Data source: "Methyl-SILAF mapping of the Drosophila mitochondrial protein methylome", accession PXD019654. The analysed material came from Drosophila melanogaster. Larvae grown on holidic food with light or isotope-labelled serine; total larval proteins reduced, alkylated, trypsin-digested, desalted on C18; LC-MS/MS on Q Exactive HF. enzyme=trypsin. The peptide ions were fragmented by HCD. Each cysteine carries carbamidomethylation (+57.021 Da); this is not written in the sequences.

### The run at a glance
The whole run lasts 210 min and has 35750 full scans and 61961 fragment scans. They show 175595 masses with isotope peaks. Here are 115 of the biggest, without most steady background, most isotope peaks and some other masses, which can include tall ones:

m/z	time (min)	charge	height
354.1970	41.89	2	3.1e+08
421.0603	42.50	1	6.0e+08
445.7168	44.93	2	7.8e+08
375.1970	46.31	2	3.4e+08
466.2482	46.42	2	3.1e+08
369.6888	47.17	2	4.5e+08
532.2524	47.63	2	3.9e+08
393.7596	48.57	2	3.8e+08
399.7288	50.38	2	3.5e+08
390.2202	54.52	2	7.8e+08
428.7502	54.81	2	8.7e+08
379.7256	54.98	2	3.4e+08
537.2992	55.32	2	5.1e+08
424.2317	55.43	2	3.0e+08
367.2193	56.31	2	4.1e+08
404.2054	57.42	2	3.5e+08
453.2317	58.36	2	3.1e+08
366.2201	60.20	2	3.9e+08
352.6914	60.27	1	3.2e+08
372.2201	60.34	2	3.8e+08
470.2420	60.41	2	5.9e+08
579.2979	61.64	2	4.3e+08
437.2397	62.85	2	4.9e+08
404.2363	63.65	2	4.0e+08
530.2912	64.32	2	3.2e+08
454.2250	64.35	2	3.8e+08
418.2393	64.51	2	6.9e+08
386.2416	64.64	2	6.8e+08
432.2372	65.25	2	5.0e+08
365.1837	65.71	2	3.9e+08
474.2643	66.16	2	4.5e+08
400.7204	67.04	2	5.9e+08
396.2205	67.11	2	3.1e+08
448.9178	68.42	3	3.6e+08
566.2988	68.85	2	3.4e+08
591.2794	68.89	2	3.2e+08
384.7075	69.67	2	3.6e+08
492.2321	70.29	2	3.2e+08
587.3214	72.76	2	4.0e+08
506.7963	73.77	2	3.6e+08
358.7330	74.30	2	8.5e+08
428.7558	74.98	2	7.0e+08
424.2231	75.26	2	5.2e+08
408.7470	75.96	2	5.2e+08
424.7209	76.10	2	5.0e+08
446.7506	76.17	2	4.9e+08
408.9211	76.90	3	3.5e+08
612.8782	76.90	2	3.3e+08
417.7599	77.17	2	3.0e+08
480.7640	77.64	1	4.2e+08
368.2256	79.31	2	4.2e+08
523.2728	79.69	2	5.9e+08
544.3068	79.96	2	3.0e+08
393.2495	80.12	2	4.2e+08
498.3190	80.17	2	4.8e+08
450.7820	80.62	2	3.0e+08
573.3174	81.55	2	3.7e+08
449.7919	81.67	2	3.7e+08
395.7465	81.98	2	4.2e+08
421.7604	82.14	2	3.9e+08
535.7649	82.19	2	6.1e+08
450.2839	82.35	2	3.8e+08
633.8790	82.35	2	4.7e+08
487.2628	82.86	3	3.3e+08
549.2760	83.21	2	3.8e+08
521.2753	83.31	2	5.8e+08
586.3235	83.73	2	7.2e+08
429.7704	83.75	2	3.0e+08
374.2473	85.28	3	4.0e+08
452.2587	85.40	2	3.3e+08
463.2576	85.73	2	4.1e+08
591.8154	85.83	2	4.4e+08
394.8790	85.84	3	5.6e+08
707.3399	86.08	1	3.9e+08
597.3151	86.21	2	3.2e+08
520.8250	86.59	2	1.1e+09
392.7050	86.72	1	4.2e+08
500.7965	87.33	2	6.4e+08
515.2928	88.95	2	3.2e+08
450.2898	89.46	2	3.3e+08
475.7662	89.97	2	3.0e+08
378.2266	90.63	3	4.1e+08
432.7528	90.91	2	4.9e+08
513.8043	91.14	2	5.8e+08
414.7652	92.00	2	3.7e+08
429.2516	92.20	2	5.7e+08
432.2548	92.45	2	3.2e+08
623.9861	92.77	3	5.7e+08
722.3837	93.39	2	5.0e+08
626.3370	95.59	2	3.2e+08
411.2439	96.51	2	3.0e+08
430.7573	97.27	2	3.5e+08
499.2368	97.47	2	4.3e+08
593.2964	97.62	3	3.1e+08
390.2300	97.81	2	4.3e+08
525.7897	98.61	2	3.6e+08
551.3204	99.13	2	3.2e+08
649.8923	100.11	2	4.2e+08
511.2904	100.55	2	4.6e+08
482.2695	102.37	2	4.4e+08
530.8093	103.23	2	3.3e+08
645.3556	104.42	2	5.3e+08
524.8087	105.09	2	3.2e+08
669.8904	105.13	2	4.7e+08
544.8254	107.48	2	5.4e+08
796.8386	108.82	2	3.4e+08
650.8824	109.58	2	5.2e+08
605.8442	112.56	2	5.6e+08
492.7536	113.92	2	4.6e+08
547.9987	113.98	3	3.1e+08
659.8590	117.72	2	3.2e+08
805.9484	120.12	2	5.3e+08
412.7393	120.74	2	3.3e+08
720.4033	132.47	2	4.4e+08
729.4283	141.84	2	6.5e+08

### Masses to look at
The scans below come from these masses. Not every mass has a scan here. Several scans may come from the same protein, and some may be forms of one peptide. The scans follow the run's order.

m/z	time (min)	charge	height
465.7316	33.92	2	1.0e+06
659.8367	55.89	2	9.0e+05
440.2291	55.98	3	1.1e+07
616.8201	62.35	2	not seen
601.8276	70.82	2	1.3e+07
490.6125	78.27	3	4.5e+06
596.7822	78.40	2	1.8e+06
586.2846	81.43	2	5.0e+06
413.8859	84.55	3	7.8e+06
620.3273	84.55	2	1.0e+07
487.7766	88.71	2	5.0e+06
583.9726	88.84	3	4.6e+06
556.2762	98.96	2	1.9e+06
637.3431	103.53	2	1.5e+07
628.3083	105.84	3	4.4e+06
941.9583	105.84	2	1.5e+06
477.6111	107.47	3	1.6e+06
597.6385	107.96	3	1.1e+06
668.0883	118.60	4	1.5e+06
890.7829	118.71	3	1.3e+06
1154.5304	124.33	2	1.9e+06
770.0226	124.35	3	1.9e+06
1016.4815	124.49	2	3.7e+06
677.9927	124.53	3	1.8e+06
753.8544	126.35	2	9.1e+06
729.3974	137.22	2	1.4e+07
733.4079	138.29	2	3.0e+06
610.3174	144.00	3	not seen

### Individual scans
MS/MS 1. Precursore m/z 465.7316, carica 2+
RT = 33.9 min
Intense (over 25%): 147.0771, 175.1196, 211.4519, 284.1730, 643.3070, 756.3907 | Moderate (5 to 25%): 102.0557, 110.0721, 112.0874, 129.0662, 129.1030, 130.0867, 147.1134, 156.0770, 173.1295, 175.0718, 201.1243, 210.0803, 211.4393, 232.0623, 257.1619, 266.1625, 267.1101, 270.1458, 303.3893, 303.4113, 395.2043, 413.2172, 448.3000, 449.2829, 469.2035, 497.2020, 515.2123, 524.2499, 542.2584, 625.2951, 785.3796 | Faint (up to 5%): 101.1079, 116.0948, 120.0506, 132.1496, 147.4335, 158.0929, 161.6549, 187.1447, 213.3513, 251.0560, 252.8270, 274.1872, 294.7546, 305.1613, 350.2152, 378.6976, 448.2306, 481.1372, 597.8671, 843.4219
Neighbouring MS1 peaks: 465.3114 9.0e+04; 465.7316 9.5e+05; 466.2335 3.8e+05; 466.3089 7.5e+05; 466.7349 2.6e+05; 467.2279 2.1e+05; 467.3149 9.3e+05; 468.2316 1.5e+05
Call: SSITEEHK
Match probability: 99%
From: Probable cytochrome P450 12d1 proximal, mitochondrial (Cyp12d1-p, P82712) (or a close relative)
Annotation: y1 (147.1134) | y2 (284.1730) | y3 (413.2172) | y4 (542.2584) | y5 (643.3070) | y6 (756.3907) | y6++ (378.6976) | y7 (843.4219) | b2 (175.0718) | y1-H2O (129.1030) | y1-NH3 (130.0867) | y2-H2O (266.1625) | y3-H2O (395.2043) | y4-H2O (524.2499) | y5-H2O (625.2951) | b3-H2O (270.1458) | a2 (147.0771) | internal SI-CO (173.1295) | internal SI (201.1243) | internal EH (267.1101) | internal TEEH (497.2020) | immonium K (101.1079) | immonium E (102.0557) | immonium H (110.0721)

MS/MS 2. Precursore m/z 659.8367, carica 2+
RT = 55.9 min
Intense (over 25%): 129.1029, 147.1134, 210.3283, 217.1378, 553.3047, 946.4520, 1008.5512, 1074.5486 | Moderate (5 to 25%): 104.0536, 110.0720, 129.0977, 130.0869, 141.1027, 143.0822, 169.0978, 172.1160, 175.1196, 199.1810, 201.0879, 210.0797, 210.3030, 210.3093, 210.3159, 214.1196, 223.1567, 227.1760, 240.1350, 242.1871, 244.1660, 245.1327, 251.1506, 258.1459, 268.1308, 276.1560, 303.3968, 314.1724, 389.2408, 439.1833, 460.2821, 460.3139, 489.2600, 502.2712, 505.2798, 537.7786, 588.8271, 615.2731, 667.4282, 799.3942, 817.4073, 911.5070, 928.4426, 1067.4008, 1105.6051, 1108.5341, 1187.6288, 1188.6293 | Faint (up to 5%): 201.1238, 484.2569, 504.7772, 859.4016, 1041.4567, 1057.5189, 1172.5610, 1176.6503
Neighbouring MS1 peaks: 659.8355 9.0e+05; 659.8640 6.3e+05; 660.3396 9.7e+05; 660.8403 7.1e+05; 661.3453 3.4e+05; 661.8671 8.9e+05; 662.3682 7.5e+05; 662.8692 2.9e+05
Call: MLKENQDALEK
Match probability: 90%
From: Probable cytochrome P450 12d1 proximal, mitochondrial (Cyp12d1-p, P82712) (or a close relative)
Annotation: y1 (147.1134) | y2 (276.1560) | y3 (389.2408) | y4 (460.2821) | y7 (817.4073) | y8 (946.4520) | y9 (1074.5486) | y9++ (537.7786) | y10 (1187.6288) | b2 (245.1327) | b4 (502.2712) | b7 (859.4016) | b10 (1172.5610) | y1-H2O (129.1029) | y1-NH3 (130.0869) | y2-H2O (258.1459) | y7-H2O (799.3942) | y8-H2O (928.4426) | y9-NH3 (1057.5189) | b4-H2O (484.2569) | a2 (217.1378) | internal ALE (314.1724) | immonium M (104.0536) | y10 iso1 (1188.6293)

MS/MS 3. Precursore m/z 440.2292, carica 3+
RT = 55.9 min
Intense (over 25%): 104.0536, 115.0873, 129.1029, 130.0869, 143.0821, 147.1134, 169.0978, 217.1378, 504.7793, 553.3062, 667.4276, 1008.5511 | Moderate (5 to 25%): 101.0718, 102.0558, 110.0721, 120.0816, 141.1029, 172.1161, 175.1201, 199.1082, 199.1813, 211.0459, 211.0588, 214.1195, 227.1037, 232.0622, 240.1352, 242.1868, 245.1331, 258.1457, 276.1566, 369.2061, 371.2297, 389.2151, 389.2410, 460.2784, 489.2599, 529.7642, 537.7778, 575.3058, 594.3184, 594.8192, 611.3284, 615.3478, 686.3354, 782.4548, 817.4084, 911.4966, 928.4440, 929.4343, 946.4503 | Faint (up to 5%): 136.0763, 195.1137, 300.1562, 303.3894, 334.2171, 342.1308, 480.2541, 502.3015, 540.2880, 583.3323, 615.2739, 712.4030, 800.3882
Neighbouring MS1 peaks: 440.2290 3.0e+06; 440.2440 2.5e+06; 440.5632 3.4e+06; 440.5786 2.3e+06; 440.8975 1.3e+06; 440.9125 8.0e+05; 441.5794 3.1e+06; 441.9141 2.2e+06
Same neutral mass as scan 2, in a different charge state and at about the same time. The peaks in common include that scan's b2, y1, y2, y3, y4, y7, y8 and y9++.
Call: MLKENQDALEK
Match probability: 99%
From: Probable cytochrome P450 12d1 proximal, mitochondrial (Cyp12d1-p, P82712) (or a close relative)
Annotation: y1 (147.1134) | y2 (276.1566) | y3 (389.2410) | y4 (460.2784) | y5 (575.3058) | y7 (817.4084) | y8 (946.4503) | y9++ (537.7778) | y10++ (594.3184) | b2 (245.1331) | y1-H2O (129.1029) | y1-NH3 (130.0869) | y2-H2O (258.1457) | y3-H2O (371.2297) | y6-NH3 (686.3354) | y7-NH3 (800.3882) | y8-H2O (928.4440) | a2 (217.1378) | internal DAL (300.1562) | immonium Q (101.0718) | immonium E (102.0558) | immonium M (104.0536)

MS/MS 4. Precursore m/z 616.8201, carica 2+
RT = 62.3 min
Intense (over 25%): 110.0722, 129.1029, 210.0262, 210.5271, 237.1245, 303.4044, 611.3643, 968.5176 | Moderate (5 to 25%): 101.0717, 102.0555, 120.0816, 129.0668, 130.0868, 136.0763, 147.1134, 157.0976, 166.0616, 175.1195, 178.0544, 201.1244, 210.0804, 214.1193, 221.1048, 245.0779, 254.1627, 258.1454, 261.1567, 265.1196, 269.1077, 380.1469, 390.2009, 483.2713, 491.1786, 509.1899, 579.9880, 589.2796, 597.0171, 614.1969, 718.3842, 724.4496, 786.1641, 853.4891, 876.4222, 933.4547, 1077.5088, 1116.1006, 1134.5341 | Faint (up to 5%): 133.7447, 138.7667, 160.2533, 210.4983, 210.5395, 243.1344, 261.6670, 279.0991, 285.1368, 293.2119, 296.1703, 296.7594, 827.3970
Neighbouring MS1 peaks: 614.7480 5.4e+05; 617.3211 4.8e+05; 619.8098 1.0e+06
Call: TYDEIPRPNK
Match probability: 99%
From: Probable cytochrome P450 12d1 proximal, mitochondrial (Cyp12d1-p, P82712) (or a close relative)
Annotation: y1 (147.1134) | y2 (261.1567) | y5 (611.3643) | y6 (724.4496) | y7 (853.4891) | y8 (968.5176) | b2 (265.1196) | b3 (380.1469) | b4 (509.1899) | y1-H2O (129.1029) | y1-NH3 (130.0868) | b4-H2O (491.1786) | a2 (237.1245) | immonium E (102.0555) | immonium Y (136.0763)

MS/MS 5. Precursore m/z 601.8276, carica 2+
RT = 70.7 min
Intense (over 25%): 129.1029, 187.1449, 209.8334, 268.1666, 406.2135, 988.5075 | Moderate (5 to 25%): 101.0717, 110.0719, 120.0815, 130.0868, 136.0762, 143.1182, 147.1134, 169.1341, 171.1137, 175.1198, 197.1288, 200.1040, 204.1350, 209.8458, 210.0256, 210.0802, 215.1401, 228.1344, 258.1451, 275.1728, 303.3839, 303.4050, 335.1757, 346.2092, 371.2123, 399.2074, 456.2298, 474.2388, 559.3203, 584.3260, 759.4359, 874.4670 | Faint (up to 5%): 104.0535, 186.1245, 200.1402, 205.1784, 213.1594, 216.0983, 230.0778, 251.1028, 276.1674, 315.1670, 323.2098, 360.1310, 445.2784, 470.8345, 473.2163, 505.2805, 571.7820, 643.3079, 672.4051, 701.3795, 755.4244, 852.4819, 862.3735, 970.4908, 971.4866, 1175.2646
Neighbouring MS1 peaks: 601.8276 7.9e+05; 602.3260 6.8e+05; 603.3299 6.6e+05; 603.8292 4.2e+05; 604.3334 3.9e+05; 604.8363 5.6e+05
Call: TLNDSLNVAQK
Match probability: 99%
From: Probable cytochrome P450 12d1 proximal, mitochondrial (Cyp12d1-p, P82712)
Annotation: y1 (147.1134) | y2 (275.1728) | y3 (346.2092) | y4 (445.2784) | y5 (559.3203) | y6 (672.4051) | y7 (759.4359) | y8 (874.4670) | y9 (988.5075) | b2 (215.1401) | y1-H2O (129.1029) | y1-NH3 (130.0868) | y2-NH3 (258.1451) | y7-H2O++ (371.2123) | y9-H2O (970.4908) | y9-NH3 (971.4866) | b2-H2O (197.1288) | a2 (187.1449) | internal SLN (315.1670) | immonium Q (101.0717)

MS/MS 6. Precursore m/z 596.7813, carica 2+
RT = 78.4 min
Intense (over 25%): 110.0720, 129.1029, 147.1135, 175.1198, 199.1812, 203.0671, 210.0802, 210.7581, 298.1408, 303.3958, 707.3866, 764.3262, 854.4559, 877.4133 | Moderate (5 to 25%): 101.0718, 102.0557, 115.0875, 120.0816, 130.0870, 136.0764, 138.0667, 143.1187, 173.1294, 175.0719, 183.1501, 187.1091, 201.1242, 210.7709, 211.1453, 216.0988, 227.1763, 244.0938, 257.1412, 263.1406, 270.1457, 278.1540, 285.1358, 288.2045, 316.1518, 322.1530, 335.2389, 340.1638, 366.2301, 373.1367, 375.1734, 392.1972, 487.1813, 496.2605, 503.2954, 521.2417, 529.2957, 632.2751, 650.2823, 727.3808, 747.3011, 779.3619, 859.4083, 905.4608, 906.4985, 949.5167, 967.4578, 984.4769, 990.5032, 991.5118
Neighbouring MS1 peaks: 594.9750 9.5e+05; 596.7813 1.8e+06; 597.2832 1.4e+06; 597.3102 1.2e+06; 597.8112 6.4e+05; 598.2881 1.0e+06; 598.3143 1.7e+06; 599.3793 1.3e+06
Call: DSLLNEENMK
Match probability: 99%
From: Probable cytochrome P450 12d1 proximal, mitochondrial (Cyp12d1-p, P82712) (or a close relative)
Annotation: y1 (147.1135) | y2 (278.1540) | y3 (392.1972) | y4 (521.2417) | y5 (650.2823) | y6 (764.3262) | y7 (877.4133) | y8 (990.5032) | b2 (203.0671) | b3 (316.1518) | y1-H2O (129.1029) | y1-NH3 (130.0870) | y3-NH3 (375.1734) | y5-H2O (632.2751) | y6-NH3 (747.3011) | y7-H2O (859.4083) | b3-H2O (298.1408) | a2 (175.0719) | internal NEE (373.1367) | internal NEEN (487.1813) | immonium E (102.0557) | y8 iso1 (991.5118)

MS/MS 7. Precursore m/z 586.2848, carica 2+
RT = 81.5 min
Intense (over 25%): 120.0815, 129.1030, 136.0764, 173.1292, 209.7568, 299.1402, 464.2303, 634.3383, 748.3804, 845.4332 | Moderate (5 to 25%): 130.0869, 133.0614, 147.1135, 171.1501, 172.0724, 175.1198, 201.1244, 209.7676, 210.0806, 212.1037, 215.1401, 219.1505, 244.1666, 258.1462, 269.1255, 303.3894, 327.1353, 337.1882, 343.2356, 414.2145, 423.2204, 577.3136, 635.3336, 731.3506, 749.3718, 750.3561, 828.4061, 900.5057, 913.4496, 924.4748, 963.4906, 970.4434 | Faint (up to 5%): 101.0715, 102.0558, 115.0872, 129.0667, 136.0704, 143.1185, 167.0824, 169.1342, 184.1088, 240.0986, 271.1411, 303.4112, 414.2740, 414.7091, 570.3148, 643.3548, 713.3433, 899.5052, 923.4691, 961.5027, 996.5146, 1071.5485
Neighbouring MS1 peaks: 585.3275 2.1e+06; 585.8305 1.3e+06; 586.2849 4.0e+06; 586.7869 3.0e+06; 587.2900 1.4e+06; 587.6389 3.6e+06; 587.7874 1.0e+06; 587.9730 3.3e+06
Call: YYPNGLGTMR
Match probability: 99%
From: Probable cytochrome P450 12d1 proximal, mitochondrial (Cyp12d1-p, P82712)
Annotation: y1 (175.1198) | y4 (464.2303) | y5 (577.3136) | y6 (634.3383) | y7 (748.3804) | y8 (845.4332) | y8++ (423.2204) | b2 (327.1353) | y7-NH3 (731.3506) | y8-NH3 (828.4061) | y8-H2O++ (414.2145) | y8-NH3++ (414.7091) | a2 (299.1402) | internal NG (172.0724) | internal PN-CO (184.1088) | internal PN (212.1037) | internal PNG (269.1255) | immonium Y (136.0764)

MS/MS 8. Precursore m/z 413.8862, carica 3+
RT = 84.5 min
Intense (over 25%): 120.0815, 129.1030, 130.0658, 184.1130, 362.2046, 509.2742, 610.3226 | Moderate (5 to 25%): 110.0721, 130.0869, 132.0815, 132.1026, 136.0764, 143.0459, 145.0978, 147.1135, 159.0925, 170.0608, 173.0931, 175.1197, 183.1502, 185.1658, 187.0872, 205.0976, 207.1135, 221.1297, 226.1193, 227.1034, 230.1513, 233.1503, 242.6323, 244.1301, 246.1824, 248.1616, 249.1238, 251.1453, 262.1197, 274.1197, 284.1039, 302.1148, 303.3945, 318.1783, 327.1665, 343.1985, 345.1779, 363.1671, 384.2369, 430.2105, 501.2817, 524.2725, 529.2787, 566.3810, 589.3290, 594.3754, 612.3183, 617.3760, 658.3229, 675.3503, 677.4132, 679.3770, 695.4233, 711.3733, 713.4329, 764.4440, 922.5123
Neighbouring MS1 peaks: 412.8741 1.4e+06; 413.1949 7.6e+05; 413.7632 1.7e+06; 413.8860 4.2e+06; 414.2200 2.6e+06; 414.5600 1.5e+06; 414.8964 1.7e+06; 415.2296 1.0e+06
Call: KDWVTTFNTK
Match probability: 99%
From: Probable cytochrome P450 12d1 proximal, mitochondrial (Cyp12d1-p, P82712) (or a close relative)
Annotation: y1 (147.1135) | y2 (248.1616) | y3 (362.2046) | y4 (509.2742) | y5 (610.3226) | y6 (711.3733) | b2 (244.1301) | b3 (430.2105) | b4 (529.2787) | y1-H2O (129.1030) | y1-NH3 (130.0869) | y2-H2O (230.1513) | y3-NH3 (345.1779) | y3-NH3++ (173.0931) | b2-H2O (226.1193) | b2-NH3 (227.1034) | b5-H2O (612.3183) | a4 (501.2817) | internal TF-CO (221.1297) | internal TF (249.1238) | internal FN (262.1197) | internal DW-CO (274.1197) | internal DW (302.1148) | internal TFN (363.1671) | immonium F (120.0815) | immonium W (159.0925)

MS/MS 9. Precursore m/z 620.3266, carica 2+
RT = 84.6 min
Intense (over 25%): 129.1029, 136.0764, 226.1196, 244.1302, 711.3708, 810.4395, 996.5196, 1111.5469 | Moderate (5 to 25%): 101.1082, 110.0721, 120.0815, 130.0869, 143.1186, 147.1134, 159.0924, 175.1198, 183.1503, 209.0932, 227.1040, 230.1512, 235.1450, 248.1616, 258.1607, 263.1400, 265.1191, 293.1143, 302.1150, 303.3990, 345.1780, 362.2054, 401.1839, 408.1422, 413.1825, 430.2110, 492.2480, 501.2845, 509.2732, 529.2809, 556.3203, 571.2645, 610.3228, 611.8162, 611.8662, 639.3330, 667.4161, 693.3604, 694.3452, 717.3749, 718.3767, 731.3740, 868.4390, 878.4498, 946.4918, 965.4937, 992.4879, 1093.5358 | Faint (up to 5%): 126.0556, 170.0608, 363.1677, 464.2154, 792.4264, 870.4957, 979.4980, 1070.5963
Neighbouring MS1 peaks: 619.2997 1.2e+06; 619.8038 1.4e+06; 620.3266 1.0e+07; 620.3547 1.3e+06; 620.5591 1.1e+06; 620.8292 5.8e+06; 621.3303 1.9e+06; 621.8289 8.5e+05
The same neutral mass as scan 8, at another charge and at about the same time. Shared peaks include scan 8's b3, b4, y1, y2, y3, y4, y5 and y6.
Call: KDWVTTFNTK
Match probability: 99%
From: Probable cytochrome P450 12d1 proximal, mitochondrial (Cyp12d1-p, P82712) (or a close relative)
Annotation: y1 (147.1134) | y2 (248.1616) | y3 (362.2054) | y4 (509.2732) | y5 (610.3228) | y6 (711.3708) | y7 (810.4395) | y8 (996.5196) | y9 (1111.5469) | b2 (244.1302) | b3 (430.2110) | b4 (529.2809) | b6 (731.3740) | b7 (878.4498) | b8 (992.4879) | b9 (1093.5358) | y1-H2O (129.1029) | y1-NH3 (130.0869) | y2-H2O (230.1512) | y3-NH3 (345.1780) | y4-NH3 (492.2480) | y6-H2O (693.3604) | y6-NH3 (694.3452) | y7-H2O (792.4264) | y8-NH3 (979.4980) | b2-H2O (226.1196) | b2-NH3 (227.1040) | b3-NH3 (413.1825) | a1 (101.1082) | a4 (501.2845) | precursor-NH3++ (611.8162) | internal DW (302.1150) | internal TFN (363.1677) | internal DWV (401.1839) | internal TTFN (464.2154) | immonium F (120.0815) | immonium W (159.0924)

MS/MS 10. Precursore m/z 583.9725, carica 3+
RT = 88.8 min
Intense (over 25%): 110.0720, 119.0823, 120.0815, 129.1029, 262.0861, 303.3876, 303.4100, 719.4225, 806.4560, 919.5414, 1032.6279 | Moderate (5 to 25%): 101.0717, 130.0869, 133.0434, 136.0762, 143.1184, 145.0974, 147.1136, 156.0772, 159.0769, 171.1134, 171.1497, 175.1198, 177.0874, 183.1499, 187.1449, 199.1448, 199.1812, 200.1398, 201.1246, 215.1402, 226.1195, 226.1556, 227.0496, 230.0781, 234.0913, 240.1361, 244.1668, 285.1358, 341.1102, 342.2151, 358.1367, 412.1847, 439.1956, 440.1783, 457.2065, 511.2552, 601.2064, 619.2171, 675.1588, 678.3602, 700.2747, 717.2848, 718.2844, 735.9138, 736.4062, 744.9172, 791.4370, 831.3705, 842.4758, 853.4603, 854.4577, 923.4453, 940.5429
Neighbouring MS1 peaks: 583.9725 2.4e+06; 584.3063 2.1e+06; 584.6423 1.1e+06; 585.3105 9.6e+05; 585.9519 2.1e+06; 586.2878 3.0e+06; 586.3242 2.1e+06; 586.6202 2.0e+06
Call: TCQNDVILSGYRVPK
Match probability: 99%
From: Probable cytochrome P450 12d1 proximal, mitochondrial (Cyp12d1-p, P82712) (or a close relative)
Annotation: y1 (147.1136) | y2 (244.1668) | y6 (719.4225) | y7 (806.4560) | y8 (919.5414) | y9 (1032.6279) | y13++ (744.9172) | b2 (262.0861) | b5 (619.2171) | b6 (718.2844) | b7 (831.3705) | y1-H2O (129.1029) | y1-NH3 (130.0869) | y2-H2O (226.1556) | y13-H2O++ (735.9138) | y13-NH3++ (736.4062) | b5-H2O (601.2064) | b6-H2O (700.2747) | a2 (234.0913) | internal QND (358.1367) | internal QNDV (457.2065) | immonium Q (101.0717) | immonium C(cam) (133.0434) | immonium Y (136.0762)

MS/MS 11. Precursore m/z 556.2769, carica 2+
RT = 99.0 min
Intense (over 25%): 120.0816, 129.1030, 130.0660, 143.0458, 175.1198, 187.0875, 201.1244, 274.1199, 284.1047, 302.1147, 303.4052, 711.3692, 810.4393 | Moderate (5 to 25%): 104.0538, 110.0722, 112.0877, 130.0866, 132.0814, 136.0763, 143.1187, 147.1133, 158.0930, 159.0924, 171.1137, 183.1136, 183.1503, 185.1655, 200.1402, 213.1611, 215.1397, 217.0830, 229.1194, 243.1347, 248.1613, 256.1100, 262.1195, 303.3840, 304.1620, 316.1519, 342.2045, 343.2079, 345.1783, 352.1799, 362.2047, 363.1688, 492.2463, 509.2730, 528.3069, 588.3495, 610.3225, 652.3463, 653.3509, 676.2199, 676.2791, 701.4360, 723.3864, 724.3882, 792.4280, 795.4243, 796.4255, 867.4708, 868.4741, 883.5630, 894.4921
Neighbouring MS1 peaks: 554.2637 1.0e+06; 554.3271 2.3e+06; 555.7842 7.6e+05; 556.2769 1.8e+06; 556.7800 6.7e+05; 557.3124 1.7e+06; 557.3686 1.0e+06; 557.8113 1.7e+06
Compared with scan 8, the neutral mass is about 128.10 Da lighter. Recurring here: scan 8's y1, y2, y3, y4, y5 and y6. Moved by the same mass: scan 8's b3 to 302.1147 (b2 here).
Call: DWVTTFNTK
Match probability: 99%
From: Probable cytochrome P450 12d1 proximal, mitochondrial (Cyp12d1-p, P82712) (or a close relative)
Annotation: y1 (147.1133) | y2 (248.1613) | y3 (362.2047) | y4 (509.2730) | y5 (610.3225) | y6 (711.3692) | y7 (810.4393) | b2 (302.1147) | y1-H2O (129.1030) | y1-NH3 (130.0866) | y3-NH3 (345.1783) | y4-NH3 (492.2463) | y7-H2O (792.4280) | b2-H2O (284.1047) | a2 (274.1199) | internal VT-H2O (183.1136) | internal VT (201.1244) | internal FN (262.1195) | internal TFN (363.1688) | immonium F (120.0816) | immonium W (159.0924)

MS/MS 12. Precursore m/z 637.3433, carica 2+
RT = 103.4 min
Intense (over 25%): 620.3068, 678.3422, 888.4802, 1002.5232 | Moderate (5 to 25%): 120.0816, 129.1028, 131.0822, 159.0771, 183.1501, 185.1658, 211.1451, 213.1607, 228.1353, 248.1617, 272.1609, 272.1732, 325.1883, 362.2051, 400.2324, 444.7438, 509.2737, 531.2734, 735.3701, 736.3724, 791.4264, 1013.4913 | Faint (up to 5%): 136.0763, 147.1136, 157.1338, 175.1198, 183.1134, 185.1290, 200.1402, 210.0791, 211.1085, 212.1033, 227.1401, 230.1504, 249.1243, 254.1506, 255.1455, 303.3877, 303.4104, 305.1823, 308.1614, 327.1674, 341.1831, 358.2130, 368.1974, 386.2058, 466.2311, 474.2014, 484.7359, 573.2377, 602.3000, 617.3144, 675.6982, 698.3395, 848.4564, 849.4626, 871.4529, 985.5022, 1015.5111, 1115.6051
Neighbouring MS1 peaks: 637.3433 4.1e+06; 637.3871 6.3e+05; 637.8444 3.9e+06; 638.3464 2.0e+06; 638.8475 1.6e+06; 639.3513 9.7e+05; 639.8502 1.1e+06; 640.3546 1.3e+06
Call: SAINPIFMQPR
Match probability: 99%
From: Probable cytochrome P450 12d1 proximal, mitochondrial (Cyp12d1-p, P82712) (or a close relative)
Annotation: y1 (175.1198) | y2 (272.1732) | y3 (400.2324) | y4 (531.2734) | y5 (678.3422) | y6 (791.4264) | y7 (888.4802) | y7++ (444.7438) | y9 (1115.6051) | b2 (159.0771) | b3 (272.1609) | b4 (386.2058) | y2-NH3 (255.1455) | y7-NH3 (871.4529) | y8-NH3 (985.5022) | b3-H2O (254.1506) | b4-H2O (368.1974) | b5-NH3 (466.2311) | a2 (131.0822) | a4 (358.2130) | internal AI-CO (157.1338) | internal PI-CO (183.1501) | internal AI (185.1290) | internal IN-CO (200.1402) | internal PI (211.1451) | internal NP (212.1033) | internal IN (228.1353) | internal INP (325.1883) | internal PIFMQ (617.3144) | immonium F (120.0816)

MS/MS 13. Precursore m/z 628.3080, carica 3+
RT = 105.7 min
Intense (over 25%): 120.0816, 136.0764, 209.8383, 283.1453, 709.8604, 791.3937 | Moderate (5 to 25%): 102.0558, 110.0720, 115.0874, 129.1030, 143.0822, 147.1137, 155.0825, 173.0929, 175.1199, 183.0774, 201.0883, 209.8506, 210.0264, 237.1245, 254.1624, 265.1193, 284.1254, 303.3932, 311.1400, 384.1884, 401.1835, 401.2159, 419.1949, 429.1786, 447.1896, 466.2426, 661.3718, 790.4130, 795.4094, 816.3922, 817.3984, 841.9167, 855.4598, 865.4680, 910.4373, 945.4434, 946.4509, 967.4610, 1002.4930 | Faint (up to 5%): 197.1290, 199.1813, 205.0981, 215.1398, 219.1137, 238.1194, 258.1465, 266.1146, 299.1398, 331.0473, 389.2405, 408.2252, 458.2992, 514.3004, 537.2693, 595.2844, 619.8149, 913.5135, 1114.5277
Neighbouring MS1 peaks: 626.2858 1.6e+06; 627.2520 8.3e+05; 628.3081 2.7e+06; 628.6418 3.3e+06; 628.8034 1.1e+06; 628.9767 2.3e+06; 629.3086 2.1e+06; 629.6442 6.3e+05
Call: EATYYPRPDEFLPER
Match probability: 99%
From: Probable cytochrome P450 12d1 proximal, mitochondrial (Cyp12d1-p, P82712) (or a close relative)
Annotation: y1 (175.1199) | y3 (401.2159) | y4 (514.3004) | y5 (661.3718) | y6 (790.4130) | y8 (1002.4930) | y11++ (709.8604) | y12++ (791.3937) | y13++ (841.9167) | b2 (201.0883) | y3-NH3 (384.1884) | y10-NH3++ (619.8149) | b2-H2O (183.0774) | b3-H2O (284.1254) | b4-H2O (447.1896) | a1 (102.0558) | a2 (173.0929) | internal TY-CO (237.1245) | internal PR (254.1624) | internal TY (265.1193) | internal PRPD (466.2426) | internal PRPDE (595.2844) | immonium F (120.0816) | immonium Y (136.0764)

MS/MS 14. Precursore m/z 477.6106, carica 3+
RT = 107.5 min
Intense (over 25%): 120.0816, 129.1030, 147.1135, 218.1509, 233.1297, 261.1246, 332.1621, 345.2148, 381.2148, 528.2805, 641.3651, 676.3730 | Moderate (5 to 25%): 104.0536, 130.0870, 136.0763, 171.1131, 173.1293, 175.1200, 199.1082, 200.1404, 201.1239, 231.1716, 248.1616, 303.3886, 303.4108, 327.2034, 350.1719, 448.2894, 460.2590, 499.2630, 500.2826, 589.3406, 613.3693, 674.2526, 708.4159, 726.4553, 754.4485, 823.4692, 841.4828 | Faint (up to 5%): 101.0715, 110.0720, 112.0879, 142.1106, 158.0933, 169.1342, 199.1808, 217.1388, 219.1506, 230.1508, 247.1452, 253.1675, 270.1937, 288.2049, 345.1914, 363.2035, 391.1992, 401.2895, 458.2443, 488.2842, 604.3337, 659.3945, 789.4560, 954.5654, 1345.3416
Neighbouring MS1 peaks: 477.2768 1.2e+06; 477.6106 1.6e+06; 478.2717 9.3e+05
Call: LREELLSIMPTK as its M+1 isotope
Match probability: 99%
From: Probable cytochrome P450 12d1 proximal, mitochondrial (Cyp12d1-p, P82712) (or a close relative)
Annotation: y1 (147.1135) | y2 (248.1616) | y3 (345.2148) | y5 (589.3406) | y6 (676.3730) | y7 (789.4560) | b2 (270.1937) | b4 (528.2805) | b5 (641.3651) | b6 (754.4485) | b7 (841.4828) | b8 (954.5654) | y1-H2O (129.1030) | y1-NH3 (130.0870) | y2-H2O (230.1508) | y3-H2O (327.2034) | y4-H2O (458.2443) | b2-NH3 (253.1675) | b7-H2O (823.4692) | a4 (500.2826) | a5 (613.3693) | a6 (726.4553) | immonium M (104.0536) | immonium R-NH3 (112.0879)

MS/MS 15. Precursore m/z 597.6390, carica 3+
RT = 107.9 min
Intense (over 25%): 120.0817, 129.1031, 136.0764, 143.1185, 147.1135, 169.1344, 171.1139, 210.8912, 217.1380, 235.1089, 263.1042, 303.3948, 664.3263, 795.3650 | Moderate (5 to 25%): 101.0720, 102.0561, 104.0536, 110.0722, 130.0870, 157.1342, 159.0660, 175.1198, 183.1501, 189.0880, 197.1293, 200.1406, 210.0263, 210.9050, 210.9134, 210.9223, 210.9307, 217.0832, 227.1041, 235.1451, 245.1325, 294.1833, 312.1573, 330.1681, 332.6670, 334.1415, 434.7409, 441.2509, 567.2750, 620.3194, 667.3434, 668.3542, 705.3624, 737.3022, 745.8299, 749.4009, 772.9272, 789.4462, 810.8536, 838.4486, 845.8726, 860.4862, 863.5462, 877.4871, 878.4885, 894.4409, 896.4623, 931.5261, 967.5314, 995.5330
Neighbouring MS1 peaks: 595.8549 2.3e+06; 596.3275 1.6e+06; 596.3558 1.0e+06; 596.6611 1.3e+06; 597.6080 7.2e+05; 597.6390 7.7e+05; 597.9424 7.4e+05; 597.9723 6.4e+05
Call: KRYGDIYVMPGMFGR as its M+1 isotope
Match probability: 90%
From: Probable cytochrome P450 12d1 proximal, mitochondrial (Cyp12d1-p, P82712) (or a close relative)
Annotation: y1 (175.1198) | y5 (567.2750) | y6 (664.3263) | y6++ (332.6670) | y7 (795.3650) | y8 (894.4409) | b5 (620.3194) | b7 (896.4623) | b8 (995.5330) | immonium M (104.0536) | immonium F (120.0817) | immonium Y (136.0764)

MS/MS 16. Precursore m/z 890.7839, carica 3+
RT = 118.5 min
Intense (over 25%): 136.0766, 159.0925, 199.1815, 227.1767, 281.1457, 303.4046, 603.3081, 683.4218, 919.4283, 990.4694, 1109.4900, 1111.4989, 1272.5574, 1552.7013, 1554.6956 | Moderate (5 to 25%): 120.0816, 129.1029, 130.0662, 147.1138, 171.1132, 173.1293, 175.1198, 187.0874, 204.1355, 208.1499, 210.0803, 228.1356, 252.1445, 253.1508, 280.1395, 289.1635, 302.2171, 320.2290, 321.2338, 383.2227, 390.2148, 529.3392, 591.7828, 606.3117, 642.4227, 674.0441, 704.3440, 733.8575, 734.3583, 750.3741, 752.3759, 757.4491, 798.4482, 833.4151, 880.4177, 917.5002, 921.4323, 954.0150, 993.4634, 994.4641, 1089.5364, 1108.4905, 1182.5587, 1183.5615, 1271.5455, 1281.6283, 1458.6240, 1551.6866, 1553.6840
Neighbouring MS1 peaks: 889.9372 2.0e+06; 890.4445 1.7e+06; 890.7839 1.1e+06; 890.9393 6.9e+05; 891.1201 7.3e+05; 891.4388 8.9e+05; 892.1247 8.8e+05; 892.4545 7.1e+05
Call: EHVRPDVYGEVQGLVASQNEAWGK as its M+2 isotope
Match probability: 99%
From: Probable cytochrome P450 12d1 proximal, mitochondrial (Cyp12d1-p, P82712) (or a close relative)
Annotation: y1 (147.1138) | y2 (204.1355) | y3 (390.2148) | y6 (704.3440) | y8 (919.4283) | y9 (990.4694) | y10 (1089.5364) | b6 (734.3583) | b10 (1182.5587) | b10++ (591.7828) | b11 (1281.6283) | b13++ (733.8575) | y1-H2O (129.1029) | immonium Y (136.0766) | immonium W (159.0925) | b10 iso1 (1183.5615)

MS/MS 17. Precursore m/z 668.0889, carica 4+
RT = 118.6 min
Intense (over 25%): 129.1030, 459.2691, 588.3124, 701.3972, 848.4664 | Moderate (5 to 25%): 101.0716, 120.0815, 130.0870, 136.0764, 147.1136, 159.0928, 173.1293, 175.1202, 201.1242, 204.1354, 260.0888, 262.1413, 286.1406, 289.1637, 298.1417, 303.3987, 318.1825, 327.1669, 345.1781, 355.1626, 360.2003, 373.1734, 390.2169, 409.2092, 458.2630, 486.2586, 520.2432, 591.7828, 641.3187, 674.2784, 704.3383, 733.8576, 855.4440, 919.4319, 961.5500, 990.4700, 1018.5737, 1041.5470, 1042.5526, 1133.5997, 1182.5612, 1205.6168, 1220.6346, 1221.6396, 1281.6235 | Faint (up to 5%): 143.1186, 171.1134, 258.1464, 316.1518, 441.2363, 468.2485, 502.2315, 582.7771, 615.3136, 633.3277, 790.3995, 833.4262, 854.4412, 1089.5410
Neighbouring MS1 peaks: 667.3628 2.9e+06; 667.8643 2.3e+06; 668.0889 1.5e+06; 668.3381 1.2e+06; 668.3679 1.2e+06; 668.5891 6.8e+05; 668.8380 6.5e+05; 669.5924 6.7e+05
Call: EHVRPDVYGEVQGLVASQNEAWGK as its M+1 isotope
Match probability: 90%
From: Probable cytochrome P450 12d1 proximal, mitochondrial (Cyp12d1-p, P82712) (or a close relative)
Annotation: y1 (147.1136) | y2 (204.1354) | y3 (390.2169) | y6 (704.3383) | y8 (919.4319) | y9 (990.4700) | y10 (1089.5410) | b7 (833.4262) | b10 (1182.5612) | b10++ (591.7828) | b11 (1281.6235) | b11++ (641.3187) | b13++ (733.8576) | b14++ (790.3995) | y1-H2O (129.1030) | y1-NH3 (130.0870) | b10-H2O++ (582.7771) | immonium Q (101.0716) | immonium Y (136.0764) | immonium W (159.0928)

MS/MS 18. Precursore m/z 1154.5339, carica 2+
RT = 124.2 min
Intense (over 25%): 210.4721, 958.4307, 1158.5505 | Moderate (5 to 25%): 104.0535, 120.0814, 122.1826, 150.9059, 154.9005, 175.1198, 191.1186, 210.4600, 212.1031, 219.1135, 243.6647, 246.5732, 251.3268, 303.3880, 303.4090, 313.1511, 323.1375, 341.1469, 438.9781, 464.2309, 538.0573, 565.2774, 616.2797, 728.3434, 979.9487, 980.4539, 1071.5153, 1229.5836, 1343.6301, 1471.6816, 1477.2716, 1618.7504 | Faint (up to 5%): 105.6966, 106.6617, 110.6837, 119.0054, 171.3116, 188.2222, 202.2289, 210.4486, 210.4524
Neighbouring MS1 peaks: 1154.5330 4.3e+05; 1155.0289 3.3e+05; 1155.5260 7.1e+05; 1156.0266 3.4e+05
Call: AFMPGGEFQNASITEYTSAMR
Match probability: 90%
From: Probable cytochrome P450 12d1 proximal, mitochondrial (Cyp12d1-p, P82712) (or a close relative)
Annotation: y1 (175.1198) | y4 (464.2309) | y5 (565.2774) | y6 (728.3434) | y8 (958.4307) | y9 (1071.5153) | y10 (1158.5505) | y11 (1229.5836) | y12 (1343.6301) | y13 (1471.6816) | y14 (1618.7504) | y18++ (979.9487) | b2 (219.1135) | a2 (191.1186) | internal PGG (212.1031) | internal PGGE (341.1469) | immonium M (104.0535) | immonium F (120.0814) | y18++ iso1 (980.4539)

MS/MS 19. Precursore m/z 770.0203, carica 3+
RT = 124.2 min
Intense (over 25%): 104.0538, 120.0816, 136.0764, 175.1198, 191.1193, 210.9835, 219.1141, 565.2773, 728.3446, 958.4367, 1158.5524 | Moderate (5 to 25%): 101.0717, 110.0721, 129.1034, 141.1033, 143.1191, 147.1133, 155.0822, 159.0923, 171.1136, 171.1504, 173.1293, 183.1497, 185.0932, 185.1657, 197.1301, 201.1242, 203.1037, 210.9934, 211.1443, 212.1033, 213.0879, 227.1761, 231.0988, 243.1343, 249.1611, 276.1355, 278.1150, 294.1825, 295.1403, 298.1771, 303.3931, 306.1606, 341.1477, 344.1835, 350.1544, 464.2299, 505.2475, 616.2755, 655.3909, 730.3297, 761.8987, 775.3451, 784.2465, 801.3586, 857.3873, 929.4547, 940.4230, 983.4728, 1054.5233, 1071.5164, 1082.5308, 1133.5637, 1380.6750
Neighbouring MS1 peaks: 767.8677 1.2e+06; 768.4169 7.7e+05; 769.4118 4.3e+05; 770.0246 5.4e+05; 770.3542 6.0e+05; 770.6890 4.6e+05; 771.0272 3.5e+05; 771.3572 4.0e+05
The same neutral mass as scan 18, at another charge and at about the same time. The peaks in common include scan 18's b2, y1, y4, y5, y6, y8, y9 and y10.
Call: AFMPGGEFQNASITEYTSAMR
Match probability: 99%
From: Probable cytochrome P450 12d1 proximal, mitochondrial (Cyp12d1-p, P82712) (or a close relative)
Annotation: y1 (175.1198) | y2 (306.1606) | y4 (464.2299) | y5 (565.2773) | y6 (728.3446) | y7 (857.3873) | y8 (958.4367) | y9 (1071.5164) | y10 (1158.5524) | b2 (219.1141) | b3 (350.1544) | y8-H2O (940.4230) | a2 (191.1193) | internal PG (155.0822) | internal SI-CO (173.1293) | internal SI (201.1242) | internal TE-CO (203.1037) | internal PGG (212.1033) | internal TE-H2O (213.0879) | internal TE (231.0988) | internal FQ (276.1355) | internal PGGE (341.1477) | internal ITE (344.1835) | internal PGGEFQ (616.2755) | immonium Q (101.0717) | immonium M (104.0538) | immonium F (120.0816) | immonium Y (136.0764)

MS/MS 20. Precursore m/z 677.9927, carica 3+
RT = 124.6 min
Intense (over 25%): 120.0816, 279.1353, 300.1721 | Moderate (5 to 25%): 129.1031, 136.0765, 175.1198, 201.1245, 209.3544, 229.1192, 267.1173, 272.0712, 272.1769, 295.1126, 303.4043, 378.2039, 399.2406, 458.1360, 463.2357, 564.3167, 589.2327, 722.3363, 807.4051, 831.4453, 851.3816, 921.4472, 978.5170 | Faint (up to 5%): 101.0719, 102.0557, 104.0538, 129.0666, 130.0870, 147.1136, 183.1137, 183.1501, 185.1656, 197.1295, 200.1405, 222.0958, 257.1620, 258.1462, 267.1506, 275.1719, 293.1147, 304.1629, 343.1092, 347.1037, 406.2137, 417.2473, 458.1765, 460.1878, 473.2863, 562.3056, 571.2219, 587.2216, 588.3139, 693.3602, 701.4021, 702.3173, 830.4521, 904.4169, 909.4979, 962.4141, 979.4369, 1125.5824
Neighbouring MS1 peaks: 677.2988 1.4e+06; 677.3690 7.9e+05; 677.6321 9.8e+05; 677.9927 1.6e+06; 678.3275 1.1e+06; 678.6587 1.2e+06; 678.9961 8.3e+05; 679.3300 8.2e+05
Call: MYYEPLSNINNEFIER
Match probability: 99%
From: Probable cytochrome P450 12d1 proximal, mitochondrial (Cyp12d1-p, P82712) (or a close relative)
Annotation: y1 (175.1198) | y2 (304.1629) | y3 (417.2473) | y4 (564.3167) | y5 (693.3602) | y6 (807.4051) | y7 (921.4472) | b2 (295.1126) | b3 (458.1765) | b4 (587.2216) | y3-H2O (399.2406) | y7-NH3 (904.4169) | a2 (267.1173) | immonium E (102.0557) | immonium M (104.0538) | immonium F (120.0816) | immonium Y (136.0765)
Likely also present: ECADLISDFQECVGMQK/3 at m/z 677.30, with y1 (147.1136) | y2 (275.1719) | y3 (406.2137) | y4 (463.2357) | y5 (562.3056) | b5 (589.2327) | b6 (702.3173) | y6 (722.3363) | y7 (851.3816) | y8 (979.4369)

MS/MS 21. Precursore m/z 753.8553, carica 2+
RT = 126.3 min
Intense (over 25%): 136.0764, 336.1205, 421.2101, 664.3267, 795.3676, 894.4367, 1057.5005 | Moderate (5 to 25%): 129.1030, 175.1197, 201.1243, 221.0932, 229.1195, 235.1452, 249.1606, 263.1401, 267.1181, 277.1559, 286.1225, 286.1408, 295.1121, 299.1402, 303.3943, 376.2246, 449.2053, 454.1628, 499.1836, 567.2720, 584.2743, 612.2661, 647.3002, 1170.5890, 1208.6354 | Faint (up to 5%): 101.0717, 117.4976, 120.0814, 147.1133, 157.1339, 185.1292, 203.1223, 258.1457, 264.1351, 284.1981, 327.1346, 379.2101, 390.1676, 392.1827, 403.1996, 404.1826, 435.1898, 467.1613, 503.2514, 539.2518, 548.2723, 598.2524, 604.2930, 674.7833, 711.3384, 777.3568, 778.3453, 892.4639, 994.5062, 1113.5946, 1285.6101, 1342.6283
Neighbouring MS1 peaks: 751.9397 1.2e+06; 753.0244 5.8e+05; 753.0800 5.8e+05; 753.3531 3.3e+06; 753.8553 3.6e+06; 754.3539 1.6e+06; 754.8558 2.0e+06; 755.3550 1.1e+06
Call: YGDIYVMPGMFGR as its M+1 isotope
Match probability: 99%
From: Probable cytochrome P450 12d1 proximal, mitochondrial (Cyp12d1-p, P82712) (or a close relative)
Annotation: y1 (175.1197) | y3 (379.2101) | y5 (567.2720) | y6 (664.3267) | y7 (795.3676) | y8 (894.4367) | y9 (1057.5005) | y10 (1170.5890) | y11 (1285.6101) | y12 (1342.6283) | b2 (221.0932) | b3 (336.1205) | b4 (449.2053) | b5 (612.2661) | b6 (711.3384) | y6-NH3 (647.3002) | y7-NH3 (778.3453) | a4 (421.2101) | a5 (584.2743) | internal DI-CO (201.1243) | internal DI (229.1195) | internal YV-CO (235.1452) | internal IY-CO (249.1606) | internal YV (263.1401) | internal IY (277.1559) | internal MPG (286.1225) | internal GDI (286.1408) | internal IYV (376.2246) | internal DIY (392.1827) | immonium F (120.0814) | immonium Y (136.0764)

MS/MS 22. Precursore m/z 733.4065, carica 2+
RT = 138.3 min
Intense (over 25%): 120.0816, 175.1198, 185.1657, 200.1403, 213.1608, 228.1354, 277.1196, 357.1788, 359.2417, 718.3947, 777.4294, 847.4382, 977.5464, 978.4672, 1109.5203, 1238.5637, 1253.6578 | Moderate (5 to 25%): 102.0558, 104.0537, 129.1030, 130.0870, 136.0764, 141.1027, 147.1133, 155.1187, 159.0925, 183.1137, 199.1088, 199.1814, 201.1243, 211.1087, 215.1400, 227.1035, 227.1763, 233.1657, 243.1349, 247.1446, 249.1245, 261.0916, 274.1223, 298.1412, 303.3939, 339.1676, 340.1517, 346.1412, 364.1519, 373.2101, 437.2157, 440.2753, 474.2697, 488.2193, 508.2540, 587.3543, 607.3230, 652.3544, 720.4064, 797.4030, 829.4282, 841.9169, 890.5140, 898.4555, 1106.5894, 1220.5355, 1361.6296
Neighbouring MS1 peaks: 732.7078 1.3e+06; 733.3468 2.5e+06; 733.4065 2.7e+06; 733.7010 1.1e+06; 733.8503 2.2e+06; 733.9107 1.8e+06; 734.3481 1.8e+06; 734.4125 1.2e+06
Call: LVFESLGLVAFDR
Match probability: 99%
From: Probable cytochrome P450 12d1 proximal, mitochondrial (Cyp12d1-p, P82712) (or a close relative)
Annotation: y1 (175.1198) | y3 (437.2157) | y4 (508.2540) | y5 (607.3230) | y6 (720.4064) | y7 (777.4294) | y8 (890.5140) | y9 (977.5464) | y10 (1106.5894) | y11 (1253.6578) | b2 (213.1608) | a2 (185.1657) | internal FES-H2O (346.1412) | internal FES (364.1519) | immonium E (102.0558) | immonium F (120.0816)

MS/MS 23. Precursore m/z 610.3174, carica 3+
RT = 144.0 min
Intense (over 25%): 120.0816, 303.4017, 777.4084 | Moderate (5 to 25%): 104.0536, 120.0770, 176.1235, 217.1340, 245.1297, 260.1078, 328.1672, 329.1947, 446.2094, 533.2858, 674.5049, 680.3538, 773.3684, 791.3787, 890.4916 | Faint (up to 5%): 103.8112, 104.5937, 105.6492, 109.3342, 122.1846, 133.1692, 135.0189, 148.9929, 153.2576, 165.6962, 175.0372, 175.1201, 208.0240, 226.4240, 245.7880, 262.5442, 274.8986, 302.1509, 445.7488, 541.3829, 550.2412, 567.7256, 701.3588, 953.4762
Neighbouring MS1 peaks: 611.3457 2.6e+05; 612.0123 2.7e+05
Call: MQVSPFTFLPFGFGPR as its M+1 isotope
Match probability: 99%
From: Probable cytochrome P450 12d1 proximal, mitochondrial (Cyp12d1-p, P82712) (or a close relative)
Annotation: y1 (175.1201) | y3 (329.1947) | y5 (533.2858) | y6 (680.3538) | y7 (777.4084) | y8 (890.4916) | y8++ (445.7488) | b2 (260.1078) | b4 (446.2094) | b7 (791.3787) | b7-H2O (773.3684) | internal PF-CO (217.1340) | internal PF (245.1297) | internal PFG (302.1509) | immonium M (104.0536) | immonium F (120.0816)

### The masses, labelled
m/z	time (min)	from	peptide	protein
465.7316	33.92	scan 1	SSITEEHK	Cyp12d1-p (or a close relative)
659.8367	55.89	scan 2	MLKENQDALEK	Cyp12d1-p (or a close relative)
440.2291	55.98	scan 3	MLKENQDALEK	Cyp12d1-p (or a close relative)
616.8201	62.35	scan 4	TYDEIPRPNK	Cyp12d1-p (or a close relative)
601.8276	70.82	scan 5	TLNDSLNVAQK	Cyp12d1-p
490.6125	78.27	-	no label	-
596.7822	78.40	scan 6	DSLLNEENMK	Cyp12d1-p (or a close relative)
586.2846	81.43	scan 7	YYPNGLGTMR	Cyp12d1-p
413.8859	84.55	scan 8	KDWVTTFNTK	Cyp12d1-p (or a close relative)
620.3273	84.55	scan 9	KDWVTTFNTK	Cyp12d1-p (or a close relative)
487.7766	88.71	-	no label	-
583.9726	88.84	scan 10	TCQNDVILSGYRVPK	Cyp12d1-p (or a close relative)
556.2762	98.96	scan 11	DWVTTFNTK	Cyp12d1-p (or a close relative)
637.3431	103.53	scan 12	SAINPIFMQPR	Cyp12d1-p (or a close relative)
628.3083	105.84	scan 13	EATYYPRPDEFLPER	Cyp12d1-p (or a close relative)
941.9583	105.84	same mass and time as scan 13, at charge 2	EATYYPRPDEFLPER	Cyp12d1-p (or a close relative)
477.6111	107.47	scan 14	LREELLSIMPTK as its M+1 isotope	Cyp12d1-p (or a close relative)
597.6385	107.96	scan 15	KRYGDIYVMPGMFGR as its M+1 isotope	Cyp12d1-p (or a close relative)
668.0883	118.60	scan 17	EHVRPDVYGEVQGLVASQNEAWGK as its M+1 isotope	Cyp12d1-p (or a close relative)
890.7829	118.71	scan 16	EHVRPDVYGEVQGLVASQNEAWGK as its M+2 isotope	Cyp12d1-p (or a close relative)
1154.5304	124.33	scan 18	AFMPGGEFQNASITEYTSAMR	Cyp12d1-p (or a close relative)
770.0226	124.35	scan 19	AFMPGGEFQNASITEYTSAMR	Cyp12d1-p (or a close relative)
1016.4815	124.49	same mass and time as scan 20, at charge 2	MYYEPLSNINNEFIER	Cyp12d1-p (or a close relative)
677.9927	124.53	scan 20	MYYEPLSNINNEFIER	Cyp12d1-p (or a close relative)
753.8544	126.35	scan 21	YGDIYVMPGMFGR as its M+1 isotope	Cyp12d1-p (or a close relative)
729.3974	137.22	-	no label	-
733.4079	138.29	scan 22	LVFESLGLVAFDR	Cyp12d1-p (or a close relative)
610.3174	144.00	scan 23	MQVSPFTFLPFGFGPR as its M+1 isotope	Cyp12d1-p (or a close relative)

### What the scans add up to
- Scans 1, 2, 3, 4, 5, 6, 7, 8, 9, 10, 11, 12, 13, 14, 15, 16, 17, 18, 19, 20, 21, 22 and 23: 19 peptides of Probable cytochrome P450 12d1 proximal, mitochondrial (Cyp12d1-p, P82712). These scans cover residues 33-50, 56-101, 127-150, 153-163, 167-182, 205-217, 269-290, 351-372, 387-411, 425-439 and 450-465 of its 521 residues. 17 of the peptides could also come from a close relative.